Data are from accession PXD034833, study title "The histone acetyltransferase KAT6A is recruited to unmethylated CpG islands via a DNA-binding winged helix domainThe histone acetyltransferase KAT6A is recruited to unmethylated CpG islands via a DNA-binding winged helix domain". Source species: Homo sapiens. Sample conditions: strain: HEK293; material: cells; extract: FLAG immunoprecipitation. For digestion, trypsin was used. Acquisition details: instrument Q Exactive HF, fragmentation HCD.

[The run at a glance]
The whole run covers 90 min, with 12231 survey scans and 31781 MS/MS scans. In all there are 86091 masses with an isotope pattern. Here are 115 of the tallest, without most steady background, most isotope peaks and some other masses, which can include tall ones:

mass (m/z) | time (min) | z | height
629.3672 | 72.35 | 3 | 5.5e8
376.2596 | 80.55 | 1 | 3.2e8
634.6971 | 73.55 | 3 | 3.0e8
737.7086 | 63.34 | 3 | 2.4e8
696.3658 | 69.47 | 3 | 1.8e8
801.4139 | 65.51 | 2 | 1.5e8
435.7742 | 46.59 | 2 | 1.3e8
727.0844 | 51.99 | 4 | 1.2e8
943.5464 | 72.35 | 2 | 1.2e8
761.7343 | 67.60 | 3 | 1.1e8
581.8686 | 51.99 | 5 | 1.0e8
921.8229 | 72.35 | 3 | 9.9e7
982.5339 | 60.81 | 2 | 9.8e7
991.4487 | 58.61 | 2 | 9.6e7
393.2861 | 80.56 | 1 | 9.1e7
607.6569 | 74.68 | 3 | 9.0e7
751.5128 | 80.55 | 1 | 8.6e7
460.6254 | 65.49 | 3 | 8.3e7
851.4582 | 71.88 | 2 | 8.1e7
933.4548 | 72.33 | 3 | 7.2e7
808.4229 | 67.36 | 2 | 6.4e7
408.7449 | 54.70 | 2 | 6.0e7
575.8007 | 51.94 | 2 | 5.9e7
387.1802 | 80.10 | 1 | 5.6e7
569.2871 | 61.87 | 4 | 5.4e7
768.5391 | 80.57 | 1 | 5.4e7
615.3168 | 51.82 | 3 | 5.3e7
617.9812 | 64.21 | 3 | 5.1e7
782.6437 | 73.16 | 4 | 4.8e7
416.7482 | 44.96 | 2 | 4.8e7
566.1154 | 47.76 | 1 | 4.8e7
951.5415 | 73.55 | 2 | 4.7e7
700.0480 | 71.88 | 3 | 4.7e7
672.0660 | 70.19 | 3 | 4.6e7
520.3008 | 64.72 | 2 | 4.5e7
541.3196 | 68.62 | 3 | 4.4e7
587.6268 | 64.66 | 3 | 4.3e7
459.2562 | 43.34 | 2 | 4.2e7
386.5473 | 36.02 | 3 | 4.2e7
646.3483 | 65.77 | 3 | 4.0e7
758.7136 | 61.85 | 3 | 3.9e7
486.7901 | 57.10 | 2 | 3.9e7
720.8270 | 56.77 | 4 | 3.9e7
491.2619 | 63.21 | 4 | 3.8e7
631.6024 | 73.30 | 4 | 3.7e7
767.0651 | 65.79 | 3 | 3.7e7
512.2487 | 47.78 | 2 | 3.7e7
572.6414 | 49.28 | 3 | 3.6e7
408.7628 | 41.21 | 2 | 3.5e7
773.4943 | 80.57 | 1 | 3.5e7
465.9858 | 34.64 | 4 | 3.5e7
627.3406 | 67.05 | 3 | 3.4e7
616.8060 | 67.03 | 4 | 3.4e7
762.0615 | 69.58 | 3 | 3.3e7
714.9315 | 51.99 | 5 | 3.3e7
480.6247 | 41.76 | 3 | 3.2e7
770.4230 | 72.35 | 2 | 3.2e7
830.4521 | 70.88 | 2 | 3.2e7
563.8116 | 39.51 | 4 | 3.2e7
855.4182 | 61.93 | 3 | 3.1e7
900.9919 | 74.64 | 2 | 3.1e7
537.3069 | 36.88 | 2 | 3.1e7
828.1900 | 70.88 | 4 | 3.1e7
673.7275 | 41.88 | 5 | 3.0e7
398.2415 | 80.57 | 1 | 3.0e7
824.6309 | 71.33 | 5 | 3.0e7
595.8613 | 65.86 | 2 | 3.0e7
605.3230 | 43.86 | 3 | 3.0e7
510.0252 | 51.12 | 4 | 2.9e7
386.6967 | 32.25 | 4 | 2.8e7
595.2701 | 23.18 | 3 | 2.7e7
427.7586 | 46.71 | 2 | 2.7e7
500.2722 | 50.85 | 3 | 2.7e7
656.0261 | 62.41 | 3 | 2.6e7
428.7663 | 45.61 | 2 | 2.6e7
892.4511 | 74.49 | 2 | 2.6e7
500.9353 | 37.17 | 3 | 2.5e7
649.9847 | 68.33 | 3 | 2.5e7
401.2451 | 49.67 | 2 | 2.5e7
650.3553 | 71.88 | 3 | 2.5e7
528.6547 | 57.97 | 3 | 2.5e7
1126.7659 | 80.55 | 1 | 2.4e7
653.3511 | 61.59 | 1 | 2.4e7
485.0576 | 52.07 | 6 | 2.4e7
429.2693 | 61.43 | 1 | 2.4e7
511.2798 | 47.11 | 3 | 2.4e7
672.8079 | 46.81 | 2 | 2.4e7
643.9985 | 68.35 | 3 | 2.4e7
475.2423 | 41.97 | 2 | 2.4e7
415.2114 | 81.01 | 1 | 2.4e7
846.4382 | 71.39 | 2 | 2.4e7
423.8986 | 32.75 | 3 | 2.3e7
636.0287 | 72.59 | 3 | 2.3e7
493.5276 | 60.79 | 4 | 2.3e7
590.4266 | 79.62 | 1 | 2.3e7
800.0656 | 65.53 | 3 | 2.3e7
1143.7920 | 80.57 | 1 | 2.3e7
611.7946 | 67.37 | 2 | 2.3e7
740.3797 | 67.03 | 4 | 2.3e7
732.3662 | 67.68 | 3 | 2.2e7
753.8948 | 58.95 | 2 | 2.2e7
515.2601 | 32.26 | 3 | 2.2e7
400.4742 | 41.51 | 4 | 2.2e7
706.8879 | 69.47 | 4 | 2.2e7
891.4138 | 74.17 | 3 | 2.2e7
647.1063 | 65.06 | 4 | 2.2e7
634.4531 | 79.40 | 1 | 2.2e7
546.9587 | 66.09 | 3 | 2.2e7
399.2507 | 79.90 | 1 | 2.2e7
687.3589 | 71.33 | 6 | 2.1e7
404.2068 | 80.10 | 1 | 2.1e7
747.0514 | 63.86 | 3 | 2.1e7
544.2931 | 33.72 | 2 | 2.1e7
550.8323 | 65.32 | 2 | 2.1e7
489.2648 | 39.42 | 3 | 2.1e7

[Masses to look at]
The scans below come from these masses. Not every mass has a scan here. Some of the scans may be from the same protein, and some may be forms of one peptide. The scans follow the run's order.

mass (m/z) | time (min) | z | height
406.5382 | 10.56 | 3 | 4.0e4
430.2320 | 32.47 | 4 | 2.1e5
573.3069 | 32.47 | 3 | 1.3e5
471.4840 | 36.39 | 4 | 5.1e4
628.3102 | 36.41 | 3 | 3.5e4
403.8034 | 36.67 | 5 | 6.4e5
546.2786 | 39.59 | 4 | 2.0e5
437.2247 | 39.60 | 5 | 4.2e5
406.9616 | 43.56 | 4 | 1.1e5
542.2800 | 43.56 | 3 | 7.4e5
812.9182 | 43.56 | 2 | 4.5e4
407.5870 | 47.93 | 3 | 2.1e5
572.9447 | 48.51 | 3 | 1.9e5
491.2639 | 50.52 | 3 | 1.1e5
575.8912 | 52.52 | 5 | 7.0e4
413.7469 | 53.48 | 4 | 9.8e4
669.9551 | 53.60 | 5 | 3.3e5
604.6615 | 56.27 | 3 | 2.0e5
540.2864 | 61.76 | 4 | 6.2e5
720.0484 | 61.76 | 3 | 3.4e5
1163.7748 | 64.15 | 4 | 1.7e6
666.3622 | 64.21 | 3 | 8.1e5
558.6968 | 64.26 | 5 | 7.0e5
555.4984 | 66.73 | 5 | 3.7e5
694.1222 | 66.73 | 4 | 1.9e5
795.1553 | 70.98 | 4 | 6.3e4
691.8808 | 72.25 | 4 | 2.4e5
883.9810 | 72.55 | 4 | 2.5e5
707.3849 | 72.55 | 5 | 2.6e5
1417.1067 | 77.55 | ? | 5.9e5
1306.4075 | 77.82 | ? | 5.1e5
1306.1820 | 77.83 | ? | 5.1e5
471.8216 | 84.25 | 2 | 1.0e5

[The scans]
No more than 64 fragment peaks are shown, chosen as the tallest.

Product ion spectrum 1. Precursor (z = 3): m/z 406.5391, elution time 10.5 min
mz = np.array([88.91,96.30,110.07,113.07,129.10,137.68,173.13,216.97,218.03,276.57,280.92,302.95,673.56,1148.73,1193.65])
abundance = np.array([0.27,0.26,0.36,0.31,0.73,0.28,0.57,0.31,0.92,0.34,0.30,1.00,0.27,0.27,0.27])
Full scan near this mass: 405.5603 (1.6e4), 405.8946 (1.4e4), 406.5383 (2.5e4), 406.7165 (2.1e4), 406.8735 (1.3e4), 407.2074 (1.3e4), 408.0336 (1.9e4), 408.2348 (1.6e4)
Peptide matches:
#1 KKNWGGQEDR, 0.60
From: Pre-B-cell leukemia transcription factor-interacting protein 1 (PBXIP1, Q96AQ6), if the peptide is right
What each peak is: 129.10 -> b2^2

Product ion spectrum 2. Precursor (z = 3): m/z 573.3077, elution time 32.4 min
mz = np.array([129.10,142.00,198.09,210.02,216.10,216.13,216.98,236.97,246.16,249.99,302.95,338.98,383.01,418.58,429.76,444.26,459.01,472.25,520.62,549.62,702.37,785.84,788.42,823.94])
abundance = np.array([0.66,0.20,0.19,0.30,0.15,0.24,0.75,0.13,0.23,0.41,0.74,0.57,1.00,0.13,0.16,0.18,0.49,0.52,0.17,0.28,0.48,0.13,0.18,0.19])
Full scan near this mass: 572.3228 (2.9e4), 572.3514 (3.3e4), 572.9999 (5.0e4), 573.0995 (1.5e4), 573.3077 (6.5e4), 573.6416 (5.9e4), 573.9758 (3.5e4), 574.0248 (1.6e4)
Peptide matches:
#1 ASGVSKATEVSKTPEAR, 0.90
From: Melanoma-associated antigen D2 (MAGED2, Q9UNF1)
What each peak is: 198.09 -> b3-H2O | 216.10 -> b3 | 246.16 -> y2 | 444.26 -> y8^2 | 472.25 -> y4 | 520.62 -> y15^3 | 702.37 -> b8 | 788.42 -> y7 | 823.94 -> y16^2

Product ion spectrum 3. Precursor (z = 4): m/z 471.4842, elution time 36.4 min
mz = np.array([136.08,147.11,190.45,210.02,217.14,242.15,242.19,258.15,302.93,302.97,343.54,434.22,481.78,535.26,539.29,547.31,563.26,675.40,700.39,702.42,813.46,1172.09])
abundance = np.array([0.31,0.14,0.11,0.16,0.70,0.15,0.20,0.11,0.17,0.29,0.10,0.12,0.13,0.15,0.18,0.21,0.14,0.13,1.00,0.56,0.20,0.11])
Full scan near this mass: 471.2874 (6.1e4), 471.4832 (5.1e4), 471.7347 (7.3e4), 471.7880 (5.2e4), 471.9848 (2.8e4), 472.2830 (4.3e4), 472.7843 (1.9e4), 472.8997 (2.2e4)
Peptide matches:
#1 YRNEENDSSLKTGLEK, 0.90
From: PWWP domain-containing protein 2A (PWWP2A, Q96N64)
What each peak is: 136.08 -> imm(Y) | 147.11 -> y1 | 258.15 -> y2-H2O | 434.22 -> b3 | 481.78 -> y9^2 | 539.29 -> y10^2 | 547.31 -> y5 | 563.26 -> b4 | 675.40 -> y6

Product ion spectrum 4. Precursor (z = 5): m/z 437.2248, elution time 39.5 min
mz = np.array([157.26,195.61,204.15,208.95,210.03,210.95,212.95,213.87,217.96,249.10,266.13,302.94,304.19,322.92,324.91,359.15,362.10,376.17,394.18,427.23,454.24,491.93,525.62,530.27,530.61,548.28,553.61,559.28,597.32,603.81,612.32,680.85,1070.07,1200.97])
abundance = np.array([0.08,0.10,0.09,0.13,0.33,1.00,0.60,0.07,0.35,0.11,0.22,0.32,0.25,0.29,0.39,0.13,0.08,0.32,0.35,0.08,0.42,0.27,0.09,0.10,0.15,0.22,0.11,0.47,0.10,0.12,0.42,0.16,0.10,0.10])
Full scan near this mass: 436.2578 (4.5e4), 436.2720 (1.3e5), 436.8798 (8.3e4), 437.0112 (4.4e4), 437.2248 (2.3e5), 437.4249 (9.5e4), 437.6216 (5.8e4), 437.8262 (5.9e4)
Peptide matches:
#1 HQQLSDLHKQNMDIYRR, 0.99
From: RNA-binding protein 5 (RBM5, P52756)
What each peak is: 249.10 -> b2-NH3 | 266.13 -> b2 | 304.19 -> y4^2 | 376.17 -> b3-H2O | 394.18 -> b3 | 454.24 -> y10^3 | 491.93 -> y11^3 | 530.27 -> y12^3 | 530.61 -> y12^3 iso1 | 548.28 -> y8^2 | 559.28 -> y13^3 | 603.81 -> y9-NH3^2 | 612.32 -> y9^2 | 680.85 -> y10^2

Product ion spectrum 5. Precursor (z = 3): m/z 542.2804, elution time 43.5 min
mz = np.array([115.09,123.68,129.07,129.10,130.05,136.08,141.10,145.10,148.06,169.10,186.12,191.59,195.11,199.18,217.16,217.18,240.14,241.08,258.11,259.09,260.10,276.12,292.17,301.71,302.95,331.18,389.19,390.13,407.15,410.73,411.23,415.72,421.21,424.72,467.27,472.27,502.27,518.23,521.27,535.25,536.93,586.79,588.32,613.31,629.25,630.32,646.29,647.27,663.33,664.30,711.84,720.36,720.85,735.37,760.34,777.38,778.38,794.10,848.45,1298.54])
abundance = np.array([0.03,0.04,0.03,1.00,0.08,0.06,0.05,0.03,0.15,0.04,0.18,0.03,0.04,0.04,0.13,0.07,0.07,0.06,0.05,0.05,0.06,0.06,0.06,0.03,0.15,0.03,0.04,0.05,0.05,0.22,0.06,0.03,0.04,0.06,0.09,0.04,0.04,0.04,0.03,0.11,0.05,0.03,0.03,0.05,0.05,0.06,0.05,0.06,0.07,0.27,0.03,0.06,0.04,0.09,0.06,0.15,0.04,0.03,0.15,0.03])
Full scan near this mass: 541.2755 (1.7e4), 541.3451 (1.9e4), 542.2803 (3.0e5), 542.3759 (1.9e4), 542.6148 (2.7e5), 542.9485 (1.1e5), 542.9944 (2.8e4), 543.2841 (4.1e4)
Peptide matches:
#1 GKYKEELIEKMQE, 0.99
From: Ribosomal protein uL24-like (RPL26L1, Q9UNX3)
What each peak is: 130.05 -> y1-H2O | 136.08 -> imm(Y) | 148.06 -> y1 | 169.10 -> b2-NH3 | 186.12 -> b2 | 258.11 -> y2-H2O | 259.09 -> y2-NH3 | 260.10 -> internal-MQ | 276.12 -> y2 | 292.17 -> internal-KY | 331.18 -> b3-H2O | 389.19 -> internal-EKM | 390.13 -> y3-NH3 | 407.15 -> y3 | 415.72 -> b7-H2O^2 | 421.21 -> internal-YKE | 424.72 -> b7^2 | 472.27 -> b8-H2O^2 | 502.27 -> internal-IEKM | 518.23 -> y4-NH3 | 535.25 -> y4 | 588.32 -> b5-H2O | 630.32 -> y10-NH3^2 | 646.29 -> y5-H2O | 647.27 -> y5-NH3 | 664.30 -> y5 | 711.84 -> y11-NH3^2 | 720.36 -> y11^2 | 735.37 -> b6 | 760.34 -> y6-NH3 | 777.38 -> y6 | 848.45 -> b7

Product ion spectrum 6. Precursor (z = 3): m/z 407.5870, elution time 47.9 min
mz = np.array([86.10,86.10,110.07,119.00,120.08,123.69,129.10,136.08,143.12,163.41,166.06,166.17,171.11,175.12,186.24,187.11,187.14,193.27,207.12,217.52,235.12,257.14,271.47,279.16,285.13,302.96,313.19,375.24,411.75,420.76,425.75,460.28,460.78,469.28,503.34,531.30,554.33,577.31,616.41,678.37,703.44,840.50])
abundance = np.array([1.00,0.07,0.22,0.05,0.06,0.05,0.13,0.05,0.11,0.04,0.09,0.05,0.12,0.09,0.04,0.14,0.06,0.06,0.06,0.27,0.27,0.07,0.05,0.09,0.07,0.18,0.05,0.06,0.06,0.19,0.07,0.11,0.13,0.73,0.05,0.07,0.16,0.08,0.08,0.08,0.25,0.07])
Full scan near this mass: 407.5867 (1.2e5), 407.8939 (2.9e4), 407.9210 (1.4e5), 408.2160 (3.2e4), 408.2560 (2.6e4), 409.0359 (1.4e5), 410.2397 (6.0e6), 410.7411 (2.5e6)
Peptide matches:
#1 IGLPHSIKLSR, 0.99
From: RNA-binding protein 39 (RBM39, Q14498)
What each peak is: 86.10 -> imm(L/I) | 110.07 -> imm(H) | 143.12 -> a2 | 171.11 -> b2 | 175.12 -> y1 | 207.12 -> internal-PH-CO | 235.12 -> internal-PH | 313.19 -> y8^3 | 375.24 -> y3 | 411.75 -> y7-H2O^2 | 420.76 -> y7^2 | 460.28 -> y8-H2O^2 | 460.78 -> y8-NH3^2 | 469.28 -> y8^2 | 503.34 -> y4 | 554.33 -> y10^2 | 616.41 -> y5 | 703.44 -> y6 | 840.50 -> y7

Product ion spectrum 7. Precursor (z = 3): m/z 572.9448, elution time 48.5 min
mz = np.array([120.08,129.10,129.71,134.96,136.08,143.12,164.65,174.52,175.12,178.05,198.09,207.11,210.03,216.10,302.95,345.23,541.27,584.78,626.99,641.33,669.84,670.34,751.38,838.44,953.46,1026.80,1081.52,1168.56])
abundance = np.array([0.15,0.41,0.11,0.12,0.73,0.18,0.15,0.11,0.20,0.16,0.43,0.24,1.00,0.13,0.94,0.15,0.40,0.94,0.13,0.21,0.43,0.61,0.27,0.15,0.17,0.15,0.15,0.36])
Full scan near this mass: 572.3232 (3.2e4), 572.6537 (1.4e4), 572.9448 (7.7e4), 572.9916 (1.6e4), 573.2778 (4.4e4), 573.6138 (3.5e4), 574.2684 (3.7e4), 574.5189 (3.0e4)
Peptide matches:
#1 GSAYGLSGADSYKDAVR, 0.99
From: RNA-binding protein 5 (RBM5, P52756)
What each peak is: 136.08 -> imm(Y) | 175.12 -> y1 | 198.09 -> b3-H2O | 216.10 -> b3 | 345.23 -> y3 | 541.27 -> y10^2 | 584.78 -> y11^2 | 641.33 -> y12^2 | 669.84 -> y13^2 | 670.34 -> y13^2 iso1 | 751.38 -> y14^2 | 838.44 -> y7 | 953.46 -> y8 | 1081.52 -> y10 | 1168.56 -> y11

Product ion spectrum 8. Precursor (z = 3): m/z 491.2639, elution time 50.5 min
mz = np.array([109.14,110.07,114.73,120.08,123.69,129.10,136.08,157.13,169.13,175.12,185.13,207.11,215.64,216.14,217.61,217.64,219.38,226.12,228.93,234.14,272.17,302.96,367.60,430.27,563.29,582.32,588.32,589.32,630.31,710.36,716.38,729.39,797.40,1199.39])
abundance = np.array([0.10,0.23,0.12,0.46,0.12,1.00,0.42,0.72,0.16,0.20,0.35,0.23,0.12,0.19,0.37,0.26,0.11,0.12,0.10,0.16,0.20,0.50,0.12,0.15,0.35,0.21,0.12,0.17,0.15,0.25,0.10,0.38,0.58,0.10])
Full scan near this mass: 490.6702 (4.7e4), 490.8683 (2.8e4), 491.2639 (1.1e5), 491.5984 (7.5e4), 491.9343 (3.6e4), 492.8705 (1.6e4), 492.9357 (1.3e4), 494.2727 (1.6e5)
Peptide matches:
#1 KSDVEAIFSKYGK, 0.80
From: Heterogeneous nuclear ribonucleoproteins C1/C2 (HNRNPC, P07910) (or a close relative), if the peptide is right
What each peak is: 120.08 -> imm(F) | 129.10 -> y1-H2O | 136.08 -> imm(Y) | 216.14 -> b2 | 582.32 -> y5 | 630.31 -> b6 | 729.39 -> y6

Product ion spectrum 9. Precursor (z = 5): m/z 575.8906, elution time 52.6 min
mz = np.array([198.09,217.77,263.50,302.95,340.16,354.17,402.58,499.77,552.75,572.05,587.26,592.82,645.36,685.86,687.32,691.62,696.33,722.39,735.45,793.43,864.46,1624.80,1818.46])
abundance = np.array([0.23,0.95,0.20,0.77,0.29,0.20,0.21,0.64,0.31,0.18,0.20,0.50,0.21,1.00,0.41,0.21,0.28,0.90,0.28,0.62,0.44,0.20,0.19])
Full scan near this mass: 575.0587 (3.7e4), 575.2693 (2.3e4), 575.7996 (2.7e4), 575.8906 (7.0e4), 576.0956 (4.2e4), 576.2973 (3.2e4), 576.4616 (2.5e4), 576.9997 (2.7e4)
Peptide matches:
#1 WNTHGHVSNASISLGESVSDVAPTRPR selected as M+1, 0.60
From: Gamma-tubulin complex component 6 (TUBGCP6, Q96RT7), if the peptide is right
What each peak is: 499.77 -> y9^2 | 552.75 -> b10^2 | 587.26 -> b11-H2O^2 | 592.82 -> y11^2 | 685.86 -> y13^2 | 687.32 -> b13-H2O^2 | 696.33 -> b13^2

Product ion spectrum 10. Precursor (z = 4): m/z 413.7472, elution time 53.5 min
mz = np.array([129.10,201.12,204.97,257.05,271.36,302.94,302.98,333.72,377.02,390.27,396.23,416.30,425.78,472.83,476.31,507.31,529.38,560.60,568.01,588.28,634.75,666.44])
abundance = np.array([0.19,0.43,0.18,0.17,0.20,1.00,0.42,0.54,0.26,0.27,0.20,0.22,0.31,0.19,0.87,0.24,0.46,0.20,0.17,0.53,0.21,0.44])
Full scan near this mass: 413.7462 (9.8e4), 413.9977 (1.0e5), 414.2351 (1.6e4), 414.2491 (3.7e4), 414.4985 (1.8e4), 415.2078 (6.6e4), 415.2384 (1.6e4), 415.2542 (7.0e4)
Peptide matches:
#1 C[Carbamidomethyl]KELGITALHIKLR, 0.99
From: Small ribosomal subunit protein uS11 (RPS14, P62263)
What each peak is: 333.72 -> y5^2 | 390.27 -> y6^2 | 416.30 -> y3 | 425.78 -> y7^2 | 476.31 -> y8^2 | 529.38 -> y4 | 588.28 -> b5 | 666.44 -> y5

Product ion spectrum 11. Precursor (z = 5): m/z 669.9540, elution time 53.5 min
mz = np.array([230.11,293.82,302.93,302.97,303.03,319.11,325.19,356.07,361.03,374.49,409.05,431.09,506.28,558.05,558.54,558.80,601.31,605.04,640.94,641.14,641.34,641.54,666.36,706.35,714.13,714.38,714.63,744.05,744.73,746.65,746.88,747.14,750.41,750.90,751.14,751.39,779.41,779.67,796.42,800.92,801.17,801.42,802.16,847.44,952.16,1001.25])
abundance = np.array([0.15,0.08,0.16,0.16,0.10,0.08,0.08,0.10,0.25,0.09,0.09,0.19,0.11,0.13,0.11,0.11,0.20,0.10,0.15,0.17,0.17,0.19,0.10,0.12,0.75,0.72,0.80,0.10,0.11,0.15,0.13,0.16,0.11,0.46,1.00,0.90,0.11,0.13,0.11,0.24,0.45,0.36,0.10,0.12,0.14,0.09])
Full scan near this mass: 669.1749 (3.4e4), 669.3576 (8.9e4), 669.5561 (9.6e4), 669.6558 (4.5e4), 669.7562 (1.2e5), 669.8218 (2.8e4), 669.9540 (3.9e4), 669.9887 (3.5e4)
Peptide matches: not identified

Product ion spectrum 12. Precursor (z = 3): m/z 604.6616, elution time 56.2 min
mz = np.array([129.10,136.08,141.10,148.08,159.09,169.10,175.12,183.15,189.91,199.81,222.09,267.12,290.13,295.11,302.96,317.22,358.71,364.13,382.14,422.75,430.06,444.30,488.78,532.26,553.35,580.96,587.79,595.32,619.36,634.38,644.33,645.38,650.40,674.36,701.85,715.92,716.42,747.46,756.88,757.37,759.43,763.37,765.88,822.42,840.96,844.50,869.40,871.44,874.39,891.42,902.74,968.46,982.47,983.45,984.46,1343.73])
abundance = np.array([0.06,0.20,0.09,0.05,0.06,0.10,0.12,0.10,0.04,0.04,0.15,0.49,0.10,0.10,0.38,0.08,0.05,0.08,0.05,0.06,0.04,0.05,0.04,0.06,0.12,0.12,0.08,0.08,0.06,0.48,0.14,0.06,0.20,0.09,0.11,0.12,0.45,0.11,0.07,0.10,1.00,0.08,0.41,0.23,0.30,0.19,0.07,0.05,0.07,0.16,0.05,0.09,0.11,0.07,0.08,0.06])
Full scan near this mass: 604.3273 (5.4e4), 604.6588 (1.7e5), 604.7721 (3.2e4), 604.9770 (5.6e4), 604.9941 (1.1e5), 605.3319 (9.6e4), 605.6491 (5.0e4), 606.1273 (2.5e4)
Peptide matches:
#1 MYSYPARVPPPPPIAR, 0.99
From: Heterogeneous nuclear ribonucleoproteins C1/C2 (HNRNPC, P07910)
What each peak is: 136.08 -> imm(Y) | 141.10 -> internal-PA-CO | 169.10 -> internal-PA | 175.12 -> y1 | 267.12 -> a2 | 295.11 -> b2 | 364.13 -> b3-H2O | 382.14 -> b3 | 422.75 -> y8^2 | 553.35 -> y5 | 634.38 -> y12^2 | 650.40 -> y6 | 715.92 -> y13^2 | 747.46 -> y7 | 759.43 -> y14^2 | 840.96 -> y15^2 | 844.50 -> y8 | 869.40 -> b7 | 968.46 -> b8

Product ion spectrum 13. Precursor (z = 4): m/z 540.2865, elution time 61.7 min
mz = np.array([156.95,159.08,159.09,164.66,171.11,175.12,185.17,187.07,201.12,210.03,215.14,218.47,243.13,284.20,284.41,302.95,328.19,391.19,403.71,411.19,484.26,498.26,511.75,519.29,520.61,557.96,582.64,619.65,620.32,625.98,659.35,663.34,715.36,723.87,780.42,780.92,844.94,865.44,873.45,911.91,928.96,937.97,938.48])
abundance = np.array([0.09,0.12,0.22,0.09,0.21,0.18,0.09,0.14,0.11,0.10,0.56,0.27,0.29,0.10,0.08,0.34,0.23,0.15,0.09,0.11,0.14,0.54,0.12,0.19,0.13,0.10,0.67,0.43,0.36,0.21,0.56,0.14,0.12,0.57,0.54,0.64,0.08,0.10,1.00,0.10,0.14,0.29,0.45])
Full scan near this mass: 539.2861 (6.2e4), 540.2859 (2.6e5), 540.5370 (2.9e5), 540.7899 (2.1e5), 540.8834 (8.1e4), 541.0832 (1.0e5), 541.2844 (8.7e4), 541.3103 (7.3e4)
Peptide matches:
#1 GILEGELEGIRGAGTWKSER, 0.99
From: 2-amino-3-ketobutyrate coenzyme A ligase, mitochondrial (GCAT, O75600)
What each peak is: 159.08 -> internal-GT | 159.09 -> imm(W) | 171.11 -> b2 | 175.12 -> y1 | 187.07 -> internal-EG | 215.14 -> internal-LE-CO | 243.13 -> internal-LE | 284.20 -> b3 | 391.19 -> y3 | 403.71 -> y6^2 | 519.29 -> y4 | 520.61 -> y14^3 | 582.64 -> y16^3 | 659.35 -> y12^2 | 663.34 -> y18^3 | 715.36 -> y13-NH3^2 | 723.87 -> y13^2 | 780.42 -> y14^2 | 780.92 -> y14^2 iso1 | 844.94 -> y15^2 | 873.45 -> y16^2 | 928.96 -> y17-H2O^2 | 937.97 -> y17^2 | 938.48 -> y17^2 iso1

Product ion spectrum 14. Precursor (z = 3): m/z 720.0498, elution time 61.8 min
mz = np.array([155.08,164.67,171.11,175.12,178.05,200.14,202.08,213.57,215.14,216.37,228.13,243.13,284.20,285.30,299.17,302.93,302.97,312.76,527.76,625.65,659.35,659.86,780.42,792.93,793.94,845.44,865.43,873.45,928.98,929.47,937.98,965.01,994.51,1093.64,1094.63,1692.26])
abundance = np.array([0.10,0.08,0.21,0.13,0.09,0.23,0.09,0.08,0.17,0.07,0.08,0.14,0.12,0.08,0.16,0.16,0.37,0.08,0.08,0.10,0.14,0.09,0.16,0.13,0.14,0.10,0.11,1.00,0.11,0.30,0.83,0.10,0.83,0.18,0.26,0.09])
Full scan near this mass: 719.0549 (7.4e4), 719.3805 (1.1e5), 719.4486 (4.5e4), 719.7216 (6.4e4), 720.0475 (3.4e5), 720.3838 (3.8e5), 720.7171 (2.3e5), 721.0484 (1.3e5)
Same neutral mass as scan 13, in a different charge state and at about the same time. Shared peaks include that scan's b2, b3, y1, y14^2, y16^2 and y17^2.
Peptide matches:
#1 GILEGELEGIRGAGTWKSER, 0.90
From: 2-amino-3-ketobutyrate coenzyme A ligase, mitochondrial (GCAT, O75600)
What each peak is: 171.11 -> b2 | 175.12 -> y1 | 215.14 -> internal-LE-CO | 243.13 -> internal-LE | 284.20 -> b3 | 625.65 -> y17^3 | 780.42 -> y14^2 | 873.45 -> y16^2 | 928.98 -> y17-H2O^2 | 937.98 -> y17^2 | 994.51 -> y18^2

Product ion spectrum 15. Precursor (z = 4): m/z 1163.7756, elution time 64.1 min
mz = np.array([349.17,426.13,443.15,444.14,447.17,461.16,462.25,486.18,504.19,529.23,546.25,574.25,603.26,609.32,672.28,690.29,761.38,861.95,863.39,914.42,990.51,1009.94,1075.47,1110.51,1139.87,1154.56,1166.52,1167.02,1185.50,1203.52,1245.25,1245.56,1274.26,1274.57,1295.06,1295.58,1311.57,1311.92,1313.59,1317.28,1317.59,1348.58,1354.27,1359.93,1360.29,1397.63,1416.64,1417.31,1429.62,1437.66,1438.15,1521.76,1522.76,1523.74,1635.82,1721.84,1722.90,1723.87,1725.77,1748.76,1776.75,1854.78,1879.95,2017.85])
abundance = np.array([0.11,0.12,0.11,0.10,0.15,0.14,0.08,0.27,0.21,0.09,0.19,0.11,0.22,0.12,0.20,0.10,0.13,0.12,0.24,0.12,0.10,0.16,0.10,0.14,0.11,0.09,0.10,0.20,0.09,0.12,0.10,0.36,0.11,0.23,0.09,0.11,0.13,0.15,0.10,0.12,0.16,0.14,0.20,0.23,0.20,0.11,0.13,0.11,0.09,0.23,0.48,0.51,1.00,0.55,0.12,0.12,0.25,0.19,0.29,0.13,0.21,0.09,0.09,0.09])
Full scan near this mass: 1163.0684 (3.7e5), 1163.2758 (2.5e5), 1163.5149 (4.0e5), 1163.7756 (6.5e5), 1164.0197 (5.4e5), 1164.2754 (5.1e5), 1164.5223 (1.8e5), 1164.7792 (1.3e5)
Peptide matches: unidentified

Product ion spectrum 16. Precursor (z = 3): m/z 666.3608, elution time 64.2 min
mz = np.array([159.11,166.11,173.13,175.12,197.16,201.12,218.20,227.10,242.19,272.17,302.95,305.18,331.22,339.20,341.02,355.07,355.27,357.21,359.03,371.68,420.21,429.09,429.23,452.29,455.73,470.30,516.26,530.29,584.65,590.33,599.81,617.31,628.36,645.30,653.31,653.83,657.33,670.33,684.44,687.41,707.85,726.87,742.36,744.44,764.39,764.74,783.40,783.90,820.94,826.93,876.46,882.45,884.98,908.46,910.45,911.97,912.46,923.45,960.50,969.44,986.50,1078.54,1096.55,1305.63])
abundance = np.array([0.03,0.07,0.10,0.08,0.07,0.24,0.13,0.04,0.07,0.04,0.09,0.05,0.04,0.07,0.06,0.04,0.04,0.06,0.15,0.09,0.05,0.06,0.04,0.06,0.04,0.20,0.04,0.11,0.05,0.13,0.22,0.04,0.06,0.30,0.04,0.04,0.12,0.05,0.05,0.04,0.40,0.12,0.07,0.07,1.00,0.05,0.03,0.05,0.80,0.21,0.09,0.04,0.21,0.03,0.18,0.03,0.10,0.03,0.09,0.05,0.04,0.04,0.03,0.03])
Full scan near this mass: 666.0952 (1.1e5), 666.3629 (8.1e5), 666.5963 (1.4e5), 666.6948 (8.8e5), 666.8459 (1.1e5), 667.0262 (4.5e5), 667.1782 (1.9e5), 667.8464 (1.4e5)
Peptide matches:
#1 DLKIITDVIGNPEEERR, 0.99
From: SWI/SNF-related matrix-associated actin-dependent regulator of chromatin subfamily D member 2 (SMARCD2, Q92925)
What each peak is: 166.11 -> y2^2 | 175.12 -> y1 | 201.12 -> a2 | 227.10 -> internal-PE | 242.19 -> internal-LK | 331.22 -> y2 | 339.20 -> b3-H2O | 355.27 -> internal-LKI | 357.21 -> b3 | 452.29 -> b4-H2O | 470.30 -> b4 | 590.33 -> y15^3 | 599.81 -> y10^2 | 657.33 -> y11^2 | 707.85 -> y12^2 | 764.39 -> y13^2 | 820.94 -> y14^2 | 876.46 -> y15-NH3^2 | 884.98 -> y15^2 | 911.97 -> b16^2 | 969.44 -> y8-NH3
Another precursor seems to contribute: VRMEEPPAVSLLQDWSRHPQGTK [z=4] - 305.18 -> y3 | 516.26 -> b4 | 530.29 -> y5 | 645.30 -> b5 | 742.36 -> b6 | 910.45 -> b8 | 1096.55 -> b10

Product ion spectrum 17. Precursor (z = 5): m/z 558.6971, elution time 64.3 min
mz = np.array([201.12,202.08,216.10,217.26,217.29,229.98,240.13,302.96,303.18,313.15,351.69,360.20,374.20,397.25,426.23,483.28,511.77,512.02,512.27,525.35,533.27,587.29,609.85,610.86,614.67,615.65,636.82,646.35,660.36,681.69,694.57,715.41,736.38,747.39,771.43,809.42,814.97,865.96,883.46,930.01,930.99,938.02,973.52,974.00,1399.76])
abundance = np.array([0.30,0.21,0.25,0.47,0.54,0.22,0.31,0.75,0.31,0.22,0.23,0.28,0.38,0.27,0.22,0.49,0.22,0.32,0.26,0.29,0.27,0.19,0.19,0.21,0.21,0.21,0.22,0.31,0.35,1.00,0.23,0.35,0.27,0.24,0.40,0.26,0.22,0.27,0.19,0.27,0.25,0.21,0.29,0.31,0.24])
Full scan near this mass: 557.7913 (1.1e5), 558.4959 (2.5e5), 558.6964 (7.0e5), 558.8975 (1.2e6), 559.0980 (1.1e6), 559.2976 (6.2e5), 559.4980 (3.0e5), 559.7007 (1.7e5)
Peptide matches:
#1 FKEQLTPSQIM[Oxidation]SLEKEIMDKHLK, 0.70
#2 FKEQLTPSQIMSLEKEIM[Oxidation]DKHLK, 0.20
From: Transcription factor A, mitochondrial (TFAM, Q00059)
What each peak is (first sequence): 374.20 -> b6^2 | 397.25 -> y3 | 426.23 -> internal-PSQI | 525.35 -> y4 | 533.27 -> b4 | 646.35 -> b5 | 681.69 -> y17^3 | 747.39 -> b6 | 771.43 -> y6 | 809.42 -> y13^2 | 865.96 -> y14^2 | 973.52 -> y16^2

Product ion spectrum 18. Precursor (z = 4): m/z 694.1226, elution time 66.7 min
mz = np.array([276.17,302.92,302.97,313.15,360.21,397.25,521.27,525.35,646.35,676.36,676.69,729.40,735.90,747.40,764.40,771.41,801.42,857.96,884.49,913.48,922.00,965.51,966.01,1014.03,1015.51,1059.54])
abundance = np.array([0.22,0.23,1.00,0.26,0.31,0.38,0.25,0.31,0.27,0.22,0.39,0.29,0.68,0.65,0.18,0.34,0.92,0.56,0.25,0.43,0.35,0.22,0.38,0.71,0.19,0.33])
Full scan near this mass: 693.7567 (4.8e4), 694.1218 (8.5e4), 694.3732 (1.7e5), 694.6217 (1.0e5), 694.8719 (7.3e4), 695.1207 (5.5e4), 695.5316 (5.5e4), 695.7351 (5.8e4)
Peptide matches:
#1 FKEQLTPSQIMSLEKEIMDKHLK, 0.99
From: Transcription factor A, mitochondrial (TFAM, Q00059)
What each peak is: 276.17 -> b2 | 313.15 -> internal-PSQ | 397.25 -> y3 | 521.27 -> b9-H2O^2 | 525.35 -> y4 | 646.35 -> b5 | 676.36 -> y17^3 | 676.69 -> y17^3 iso1 | 729.40 -> b6-H2O | 735.90 -> y12^2 | 747.40 -> b6 | 771.41 -> y6 | 801.42 -> y13^2 | 857.96 -> y14^2 | 884.49 -> y7 | 913.48 -> b8-H2O | 922.00 -> y15^2 | 965.51 -> y16^2 | 966.01 -> y16^2 iso1 | 1014.03 -> y17^2 | 1059.54 -> b9

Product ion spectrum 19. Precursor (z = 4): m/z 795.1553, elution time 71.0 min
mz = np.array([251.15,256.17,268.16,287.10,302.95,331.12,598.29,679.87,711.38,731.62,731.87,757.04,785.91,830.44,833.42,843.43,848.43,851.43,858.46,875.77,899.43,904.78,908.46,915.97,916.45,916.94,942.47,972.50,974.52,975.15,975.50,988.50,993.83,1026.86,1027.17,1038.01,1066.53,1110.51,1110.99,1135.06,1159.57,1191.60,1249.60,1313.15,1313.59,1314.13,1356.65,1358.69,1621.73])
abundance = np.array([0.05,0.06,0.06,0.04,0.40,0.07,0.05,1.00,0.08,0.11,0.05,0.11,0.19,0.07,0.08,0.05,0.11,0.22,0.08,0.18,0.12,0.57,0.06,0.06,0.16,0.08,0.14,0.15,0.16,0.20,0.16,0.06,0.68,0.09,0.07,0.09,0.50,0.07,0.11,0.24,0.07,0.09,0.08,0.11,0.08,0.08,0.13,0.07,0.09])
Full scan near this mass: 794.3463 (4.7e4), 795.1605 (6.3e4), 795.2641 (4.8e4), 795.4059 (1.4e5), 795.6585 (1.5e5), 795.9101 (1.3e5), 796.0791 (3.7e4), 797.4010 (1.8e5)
Peptide matches:
#1 VVGPISGADLHGMLEMPDLRDGSNVIVTER, 0.99
From: Desmoglein-1 (DSG1, Q02413), a common contaminant
What each peak is: 256.17 -> b3 | 268.16 -> internal-GPI | 331.12 -> internal-SGAD | 679.87 -> y12^2 | 757.04 -> y20^3 | 785.91 -> y14^2 | 851.43 -> y15^2 | 875.77 -> y24^3 | 904.78 -> y25^3 | 915.97 -> y16^2 | 942.47 -> y26^3 | 972.50 -> y17^2 | 974.52 -> y9 | 993.83 -> y28^3 | 1026.86 -> y29^3 | 1038.01 -> y18^2 | 1066.53 -> y19^2 | 1135.06 -> y20^2 | 1191.60 -> y21^2 | 1313.15 -> y24^2 | 1356.65 -> y25^2

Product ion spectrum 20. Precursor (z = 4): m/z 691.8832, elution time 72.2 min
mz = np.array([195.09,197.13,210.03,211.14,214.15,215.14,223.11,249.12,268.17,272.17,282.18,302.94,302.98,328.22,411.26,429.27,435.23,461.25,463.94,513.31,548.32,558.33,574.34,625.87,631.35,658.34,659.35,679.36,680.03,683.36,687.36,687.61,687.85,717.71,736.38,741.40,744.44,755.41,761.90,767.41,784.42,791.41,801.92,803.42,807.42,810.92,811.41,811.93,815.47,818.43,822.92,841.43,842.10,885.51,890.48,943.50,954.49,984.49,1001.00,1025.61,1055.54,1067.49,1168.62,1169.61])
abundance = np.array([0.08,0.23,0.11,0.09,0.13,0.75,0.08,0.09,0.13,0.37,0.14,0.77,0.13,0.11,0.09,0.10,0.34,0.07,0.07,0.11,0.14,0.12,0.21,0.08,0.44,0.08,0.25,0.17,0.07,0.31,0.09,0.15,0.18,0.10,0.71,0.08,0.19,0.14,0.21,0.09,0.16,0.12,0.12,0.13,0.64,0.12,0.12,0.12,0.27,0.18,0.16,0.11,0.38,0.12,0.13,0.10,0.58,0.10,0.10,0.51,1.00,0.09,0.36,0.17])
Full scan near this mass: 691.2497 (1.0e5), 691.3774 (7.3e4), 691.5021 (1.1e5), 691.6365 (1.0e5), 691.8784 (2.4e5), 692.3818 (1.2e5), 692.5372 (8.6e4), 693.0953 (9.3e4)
Peptide matches:
#1 RSKGIAYVEFVDVSSVPLAIGLTGQR selected as M+2, 0.90
From: RNA-binding protein 39 (RBM39, Q14498)
What each peak is: 461.25 -> y4 | 513.31 -> y10^2 | 574.34 -> y5 | 631.35 -> y6 | 683.36 -> b12^2 | 744.44 -> y7 | 767.41 -> b14-H2O^2 | 810.92 -> b15-H2O^2 | 811.41 -> b15-NH3^2 | 815.47 -> y8 | 1025.61 -> y10

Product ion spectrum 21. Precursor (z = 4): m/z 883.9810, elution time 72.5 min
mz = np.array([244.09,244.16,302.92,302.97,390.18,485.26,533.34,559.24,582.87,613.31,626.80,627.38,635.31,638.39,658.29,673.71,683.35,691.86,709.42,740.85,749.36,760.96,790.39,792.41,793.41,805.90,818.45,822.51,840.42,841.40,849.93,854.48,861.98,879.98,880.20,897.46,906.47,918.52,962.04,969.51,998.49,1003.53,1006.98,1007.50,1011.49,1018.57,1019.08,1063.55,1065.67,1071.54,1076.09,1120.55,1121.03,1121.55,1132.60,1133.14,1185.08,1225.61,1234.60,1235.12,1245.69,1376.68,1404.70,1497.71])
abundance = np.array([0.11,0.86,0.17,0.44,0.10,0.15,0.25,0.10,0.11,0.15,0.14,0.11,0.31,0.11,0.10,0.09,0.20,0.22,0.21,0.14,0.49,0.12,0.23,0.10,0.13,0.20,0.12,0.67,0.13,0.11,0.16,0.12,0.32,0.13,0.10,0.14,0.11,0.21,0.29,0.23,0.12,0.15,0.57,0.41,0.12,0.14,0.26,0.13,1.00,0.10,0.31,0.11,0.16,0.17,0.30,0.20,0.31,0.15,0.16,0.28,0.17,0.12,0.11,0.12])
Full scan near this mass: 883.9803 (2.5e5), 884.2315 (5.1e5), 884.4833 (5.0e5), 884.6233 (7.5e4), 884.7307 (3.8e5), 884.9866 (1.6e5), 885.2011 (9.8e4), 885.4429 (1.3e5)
Peptide matches:
#1 GGNLRDKLDGNELDLSLSDLNEVPVKELAALPK, 0.90
From: Leucine-rich repeat-containing protein 59 (LRRC59, Q96AG4)
What each peak is: 244.09 -> internal-NE | 244.16 -> y2 | 485.26 -> b9^2 | 533.34 -> y10^2 | 582.87 -> y11^2 | 613.31 -> b6 | 626.80 -> b12-NH3^2 | 635.31 -> b12^2 | 638.39 -> y12-H2O^2 | 683.35 -> b13-NH3^2 | 691.86 -> b13^2 | 740.85 -> b14-NH3^2 | 749.36 -> b14^2 | 760.96 -> y14^2 | 790.39 -> b22^3 | 805.90 -> b15^2 | 840.42 -> b16-H2O^2 | 854.48 -> b8 | 861.98 -> y16^2 | 897.46 -> b17-NH3^2 | 918.52 -> y17^2 | 962.04 -> y18^2 | 969.51 -> b9 | 998.49 -> b19-NH3^2 | 1006.98 -> b19^2 | 1018.57 -> y19^2 | 1063.55 -> b20^2 | 1065.67 -> y10 | 1076.09 -> y20^2 | 1120.55 -> b21^2 | 1185.08 -> b22^2 | 1225.61 -> b23-H2O^2 | 1234.60 -> b23^2 | 1245.69 -> y23-NH3^2 | 1497.71 -> b14

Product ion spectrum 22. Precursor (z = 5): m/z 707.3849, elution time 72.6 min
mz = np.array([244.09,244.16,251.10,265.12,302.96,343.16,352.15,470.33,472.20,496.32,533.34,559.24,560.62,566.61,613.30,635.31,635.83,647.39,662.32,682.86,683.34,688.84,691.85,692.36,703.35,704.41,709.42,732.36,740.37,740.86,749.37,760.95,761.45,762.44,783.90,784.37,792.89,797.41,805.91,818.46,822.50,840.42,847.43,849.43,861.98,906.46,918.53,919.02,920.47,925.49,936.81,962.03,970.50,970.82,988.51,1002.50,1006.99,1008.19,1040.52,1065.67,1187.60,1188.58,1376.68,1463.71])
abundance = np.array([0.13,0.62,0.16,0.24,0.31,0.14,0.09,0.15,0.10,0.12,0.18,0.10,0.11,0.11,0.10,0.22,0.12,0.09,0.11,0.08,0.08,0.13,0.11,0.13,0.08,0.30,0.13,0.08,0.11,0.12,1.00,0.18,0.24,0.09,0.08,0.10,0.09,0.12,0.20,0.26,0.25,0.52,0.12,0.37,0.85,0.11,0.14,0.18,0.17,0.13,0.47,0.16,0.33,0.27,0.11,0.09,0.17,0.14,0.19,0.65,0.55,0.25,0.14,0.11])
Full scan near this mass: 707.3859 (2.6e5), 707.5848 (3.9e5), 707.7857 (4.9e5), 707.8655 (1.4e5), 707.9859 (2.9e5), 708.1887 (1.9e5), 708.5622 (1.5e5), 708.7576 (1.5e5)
Same neutral mass as scan 21, at another charge and at about the same time. The peaks in common include scan 21's b19^2, y2, y10, y10^2, y14^2, y16^2, y17^2 and y18^2.
Peptide matches:
#1 GGNLRDKLDGNELDLSLSDLNEVPVKELAALPK, 0.90
From: Leucine-rich repeat-containing protein 59 (LRRC59, Q96AG4)
What each peak is: 244.09 -> internal-NE | 244.16 -> y2 | 343.16 -> internal-DLN | 472.20 -> internal-NELD | 533.34 -> y10^2 | 566.61 -> b16^3 | 613.30 -> b6 | 635.31 -> b12^2 | 647.39 -> y12^2 | 682.86 -> b13-H2O^2 | 683.34 -> b13-NH3^2 | 691.85 -> b13^2 | 692.36 -> b13^2 iso1 | 704.41 -> y13^2 | 740.37 -> b14-H2O^2 | 740.86 -> b14-NH3^2 | 749.37 -> b14^2 | 760.95 -> y14^2 | 761.45 -> y14^2 iso1 | 797.41 -> b15-NH3^2 | 805.91 -> b15^2 | 818.46 -> y15^2 | 840.42 -> b16-H2O^2 | 849.43 -> b16^2 | 861.98 -> y16^2 | 918.53 -> y17^2 | 919.02 -> y17^2 iso1 | 962.03 -> y18^2 | 1006.99 -> b19^2 | 1065.67 -> y10
Another precursor seems to contribute: TYSYLTPDLWKETVFTKSPYQEFTDHLVK [z=5] - 265.12 -> b2 | 352.15 -> b3 | 496.32 -> y4 | 988.51 -> y8 | 1376.68 -> y11 | 1463.71 -> y12

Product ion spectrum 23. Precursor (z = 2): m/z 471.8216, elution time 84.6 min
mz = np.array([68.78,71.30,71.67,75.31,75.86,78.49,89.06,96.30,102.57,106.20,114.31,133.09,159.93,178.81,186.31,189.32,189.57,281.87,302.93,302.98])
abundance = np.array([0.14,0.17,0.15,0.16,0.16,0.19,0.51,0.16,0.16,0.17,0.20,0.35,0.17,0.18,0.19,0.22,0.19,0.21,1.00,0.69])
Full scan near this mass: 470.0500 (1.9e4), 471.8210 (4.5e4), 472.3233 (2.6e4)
Peptide matches: unidentified

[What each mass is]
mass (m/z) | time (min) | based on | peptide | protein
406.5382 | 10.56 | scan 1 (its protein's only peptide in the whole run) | KKNWGGQEDR (uncertain) | PBXIP1, if the peptide is right (rests on one peptide)
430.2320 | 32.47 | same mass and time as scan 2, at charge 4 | ASGVSKATEVSKTPEAR | MAGED2
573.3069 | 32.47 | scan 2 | ASGVSKATEVSKTPEAR | MAGED2
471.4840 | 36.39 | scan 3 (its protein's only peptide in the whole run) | YRNEENDSSLKTGLEK | PWWP2A (rests on one peptide)
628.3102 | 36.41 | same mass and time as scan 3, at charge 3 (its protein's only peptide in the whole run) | YRNEENDSSLKTGLEK | PWWP2A (rests on one peptide)
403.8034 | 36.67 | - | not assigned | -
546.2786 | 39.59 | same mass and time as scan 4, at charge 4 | HQQLSDLHKQNMDIYRR | RBM5
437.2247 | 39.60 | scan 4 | HQQLSDLHKQNMDIYRR | RBM5
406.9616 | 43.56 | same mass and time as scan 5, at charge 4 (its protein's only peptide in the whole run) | GKYKEELIEKMQE | RPL26L1 (rests on one peptide)
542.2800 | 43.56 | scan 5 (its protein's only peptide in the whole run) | GKYKEELIEKMQE | RPL26L1 (rests on one peptide)
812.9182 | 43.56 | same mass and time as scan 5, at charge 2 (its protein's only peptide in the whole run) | GKYKEELIEKMQE | RPL26L1 (rests on one peptide)
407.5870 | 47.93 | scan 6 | IGLPHSIKLSR | RBM39
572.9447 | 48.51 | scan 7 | GSAYGLSGADSYKDAVR | RBM5
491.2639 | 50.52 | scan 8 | KSDVEAIFSKYGK (uncertain) | HNRNPC (or a close relative), if the peptide is right
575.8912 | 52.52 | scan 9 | WNTHGHVSNASISLGESVSDVAPTRPR selected as M+1 (uncertain) | TUBGCP6, if the peptide is right
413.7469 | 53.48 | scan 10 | C[Carbamidomethyl]KELGITALHIKLR | RPS14
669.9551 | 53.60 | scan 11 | not assigned | -
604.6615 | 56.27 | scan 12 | MYSYPARVPPPPPIAR | HNRNPC
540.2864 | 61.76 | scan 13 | GILEGELEGIRGAGTWKSER | GCAT
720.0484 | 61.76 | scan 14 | GILEGELEGIRGAGTWKSER | GCAT
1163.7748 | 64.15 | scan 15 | not assigned | -
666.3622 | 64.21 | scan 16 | DLKIITDVIGNPEEERR | SMARCD2
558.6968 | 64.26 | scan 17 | FKEQLTPSQIM[Oxidation]SLEKEIMDKHLK (site uncertain) | TFAM
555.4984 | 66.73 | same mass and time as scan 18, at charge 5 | FKEQLTPSQIMSLEKEIMDKHLK | TFAM
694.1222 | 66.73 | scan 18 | FKEQLTPSQIMSLEKEIMDKHLK | TFAM
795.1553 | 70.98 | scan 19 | VVGPISGADLHGMLEMPDLRDGSNVIVTER | DSG1, a contaminant
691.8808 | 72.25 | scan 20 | RSKGIAYVEFVDVSSVPLAIGLTGQR selected as M+2 | RBM39
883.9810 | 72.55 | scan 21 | GGNLRDKLDGNELDLSLSDLNEVPVKELAALPK | LRRC59
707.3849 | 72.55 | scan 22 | GGNLRDKLDGNELDLSLSDLNEVPVKELAALPK | LRRC59
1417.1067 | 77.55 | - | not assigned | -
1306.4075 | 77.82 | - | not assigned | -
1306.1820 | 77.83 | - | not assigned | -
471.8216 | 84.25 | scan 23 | not assigned | -

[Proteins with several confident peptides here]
- Scans 4 and 7: 2 peptides of RNA-binding protein 5 (RBM5, P52756). These scans cover residues 665-681 and 788-804 of its 815 residues.
- Scans 6 and 20: 2 peptides of RNA-binding protein 39 (RBM39, Q14498). These scans cover residues 112-122 and 192-217 of its 530 residues.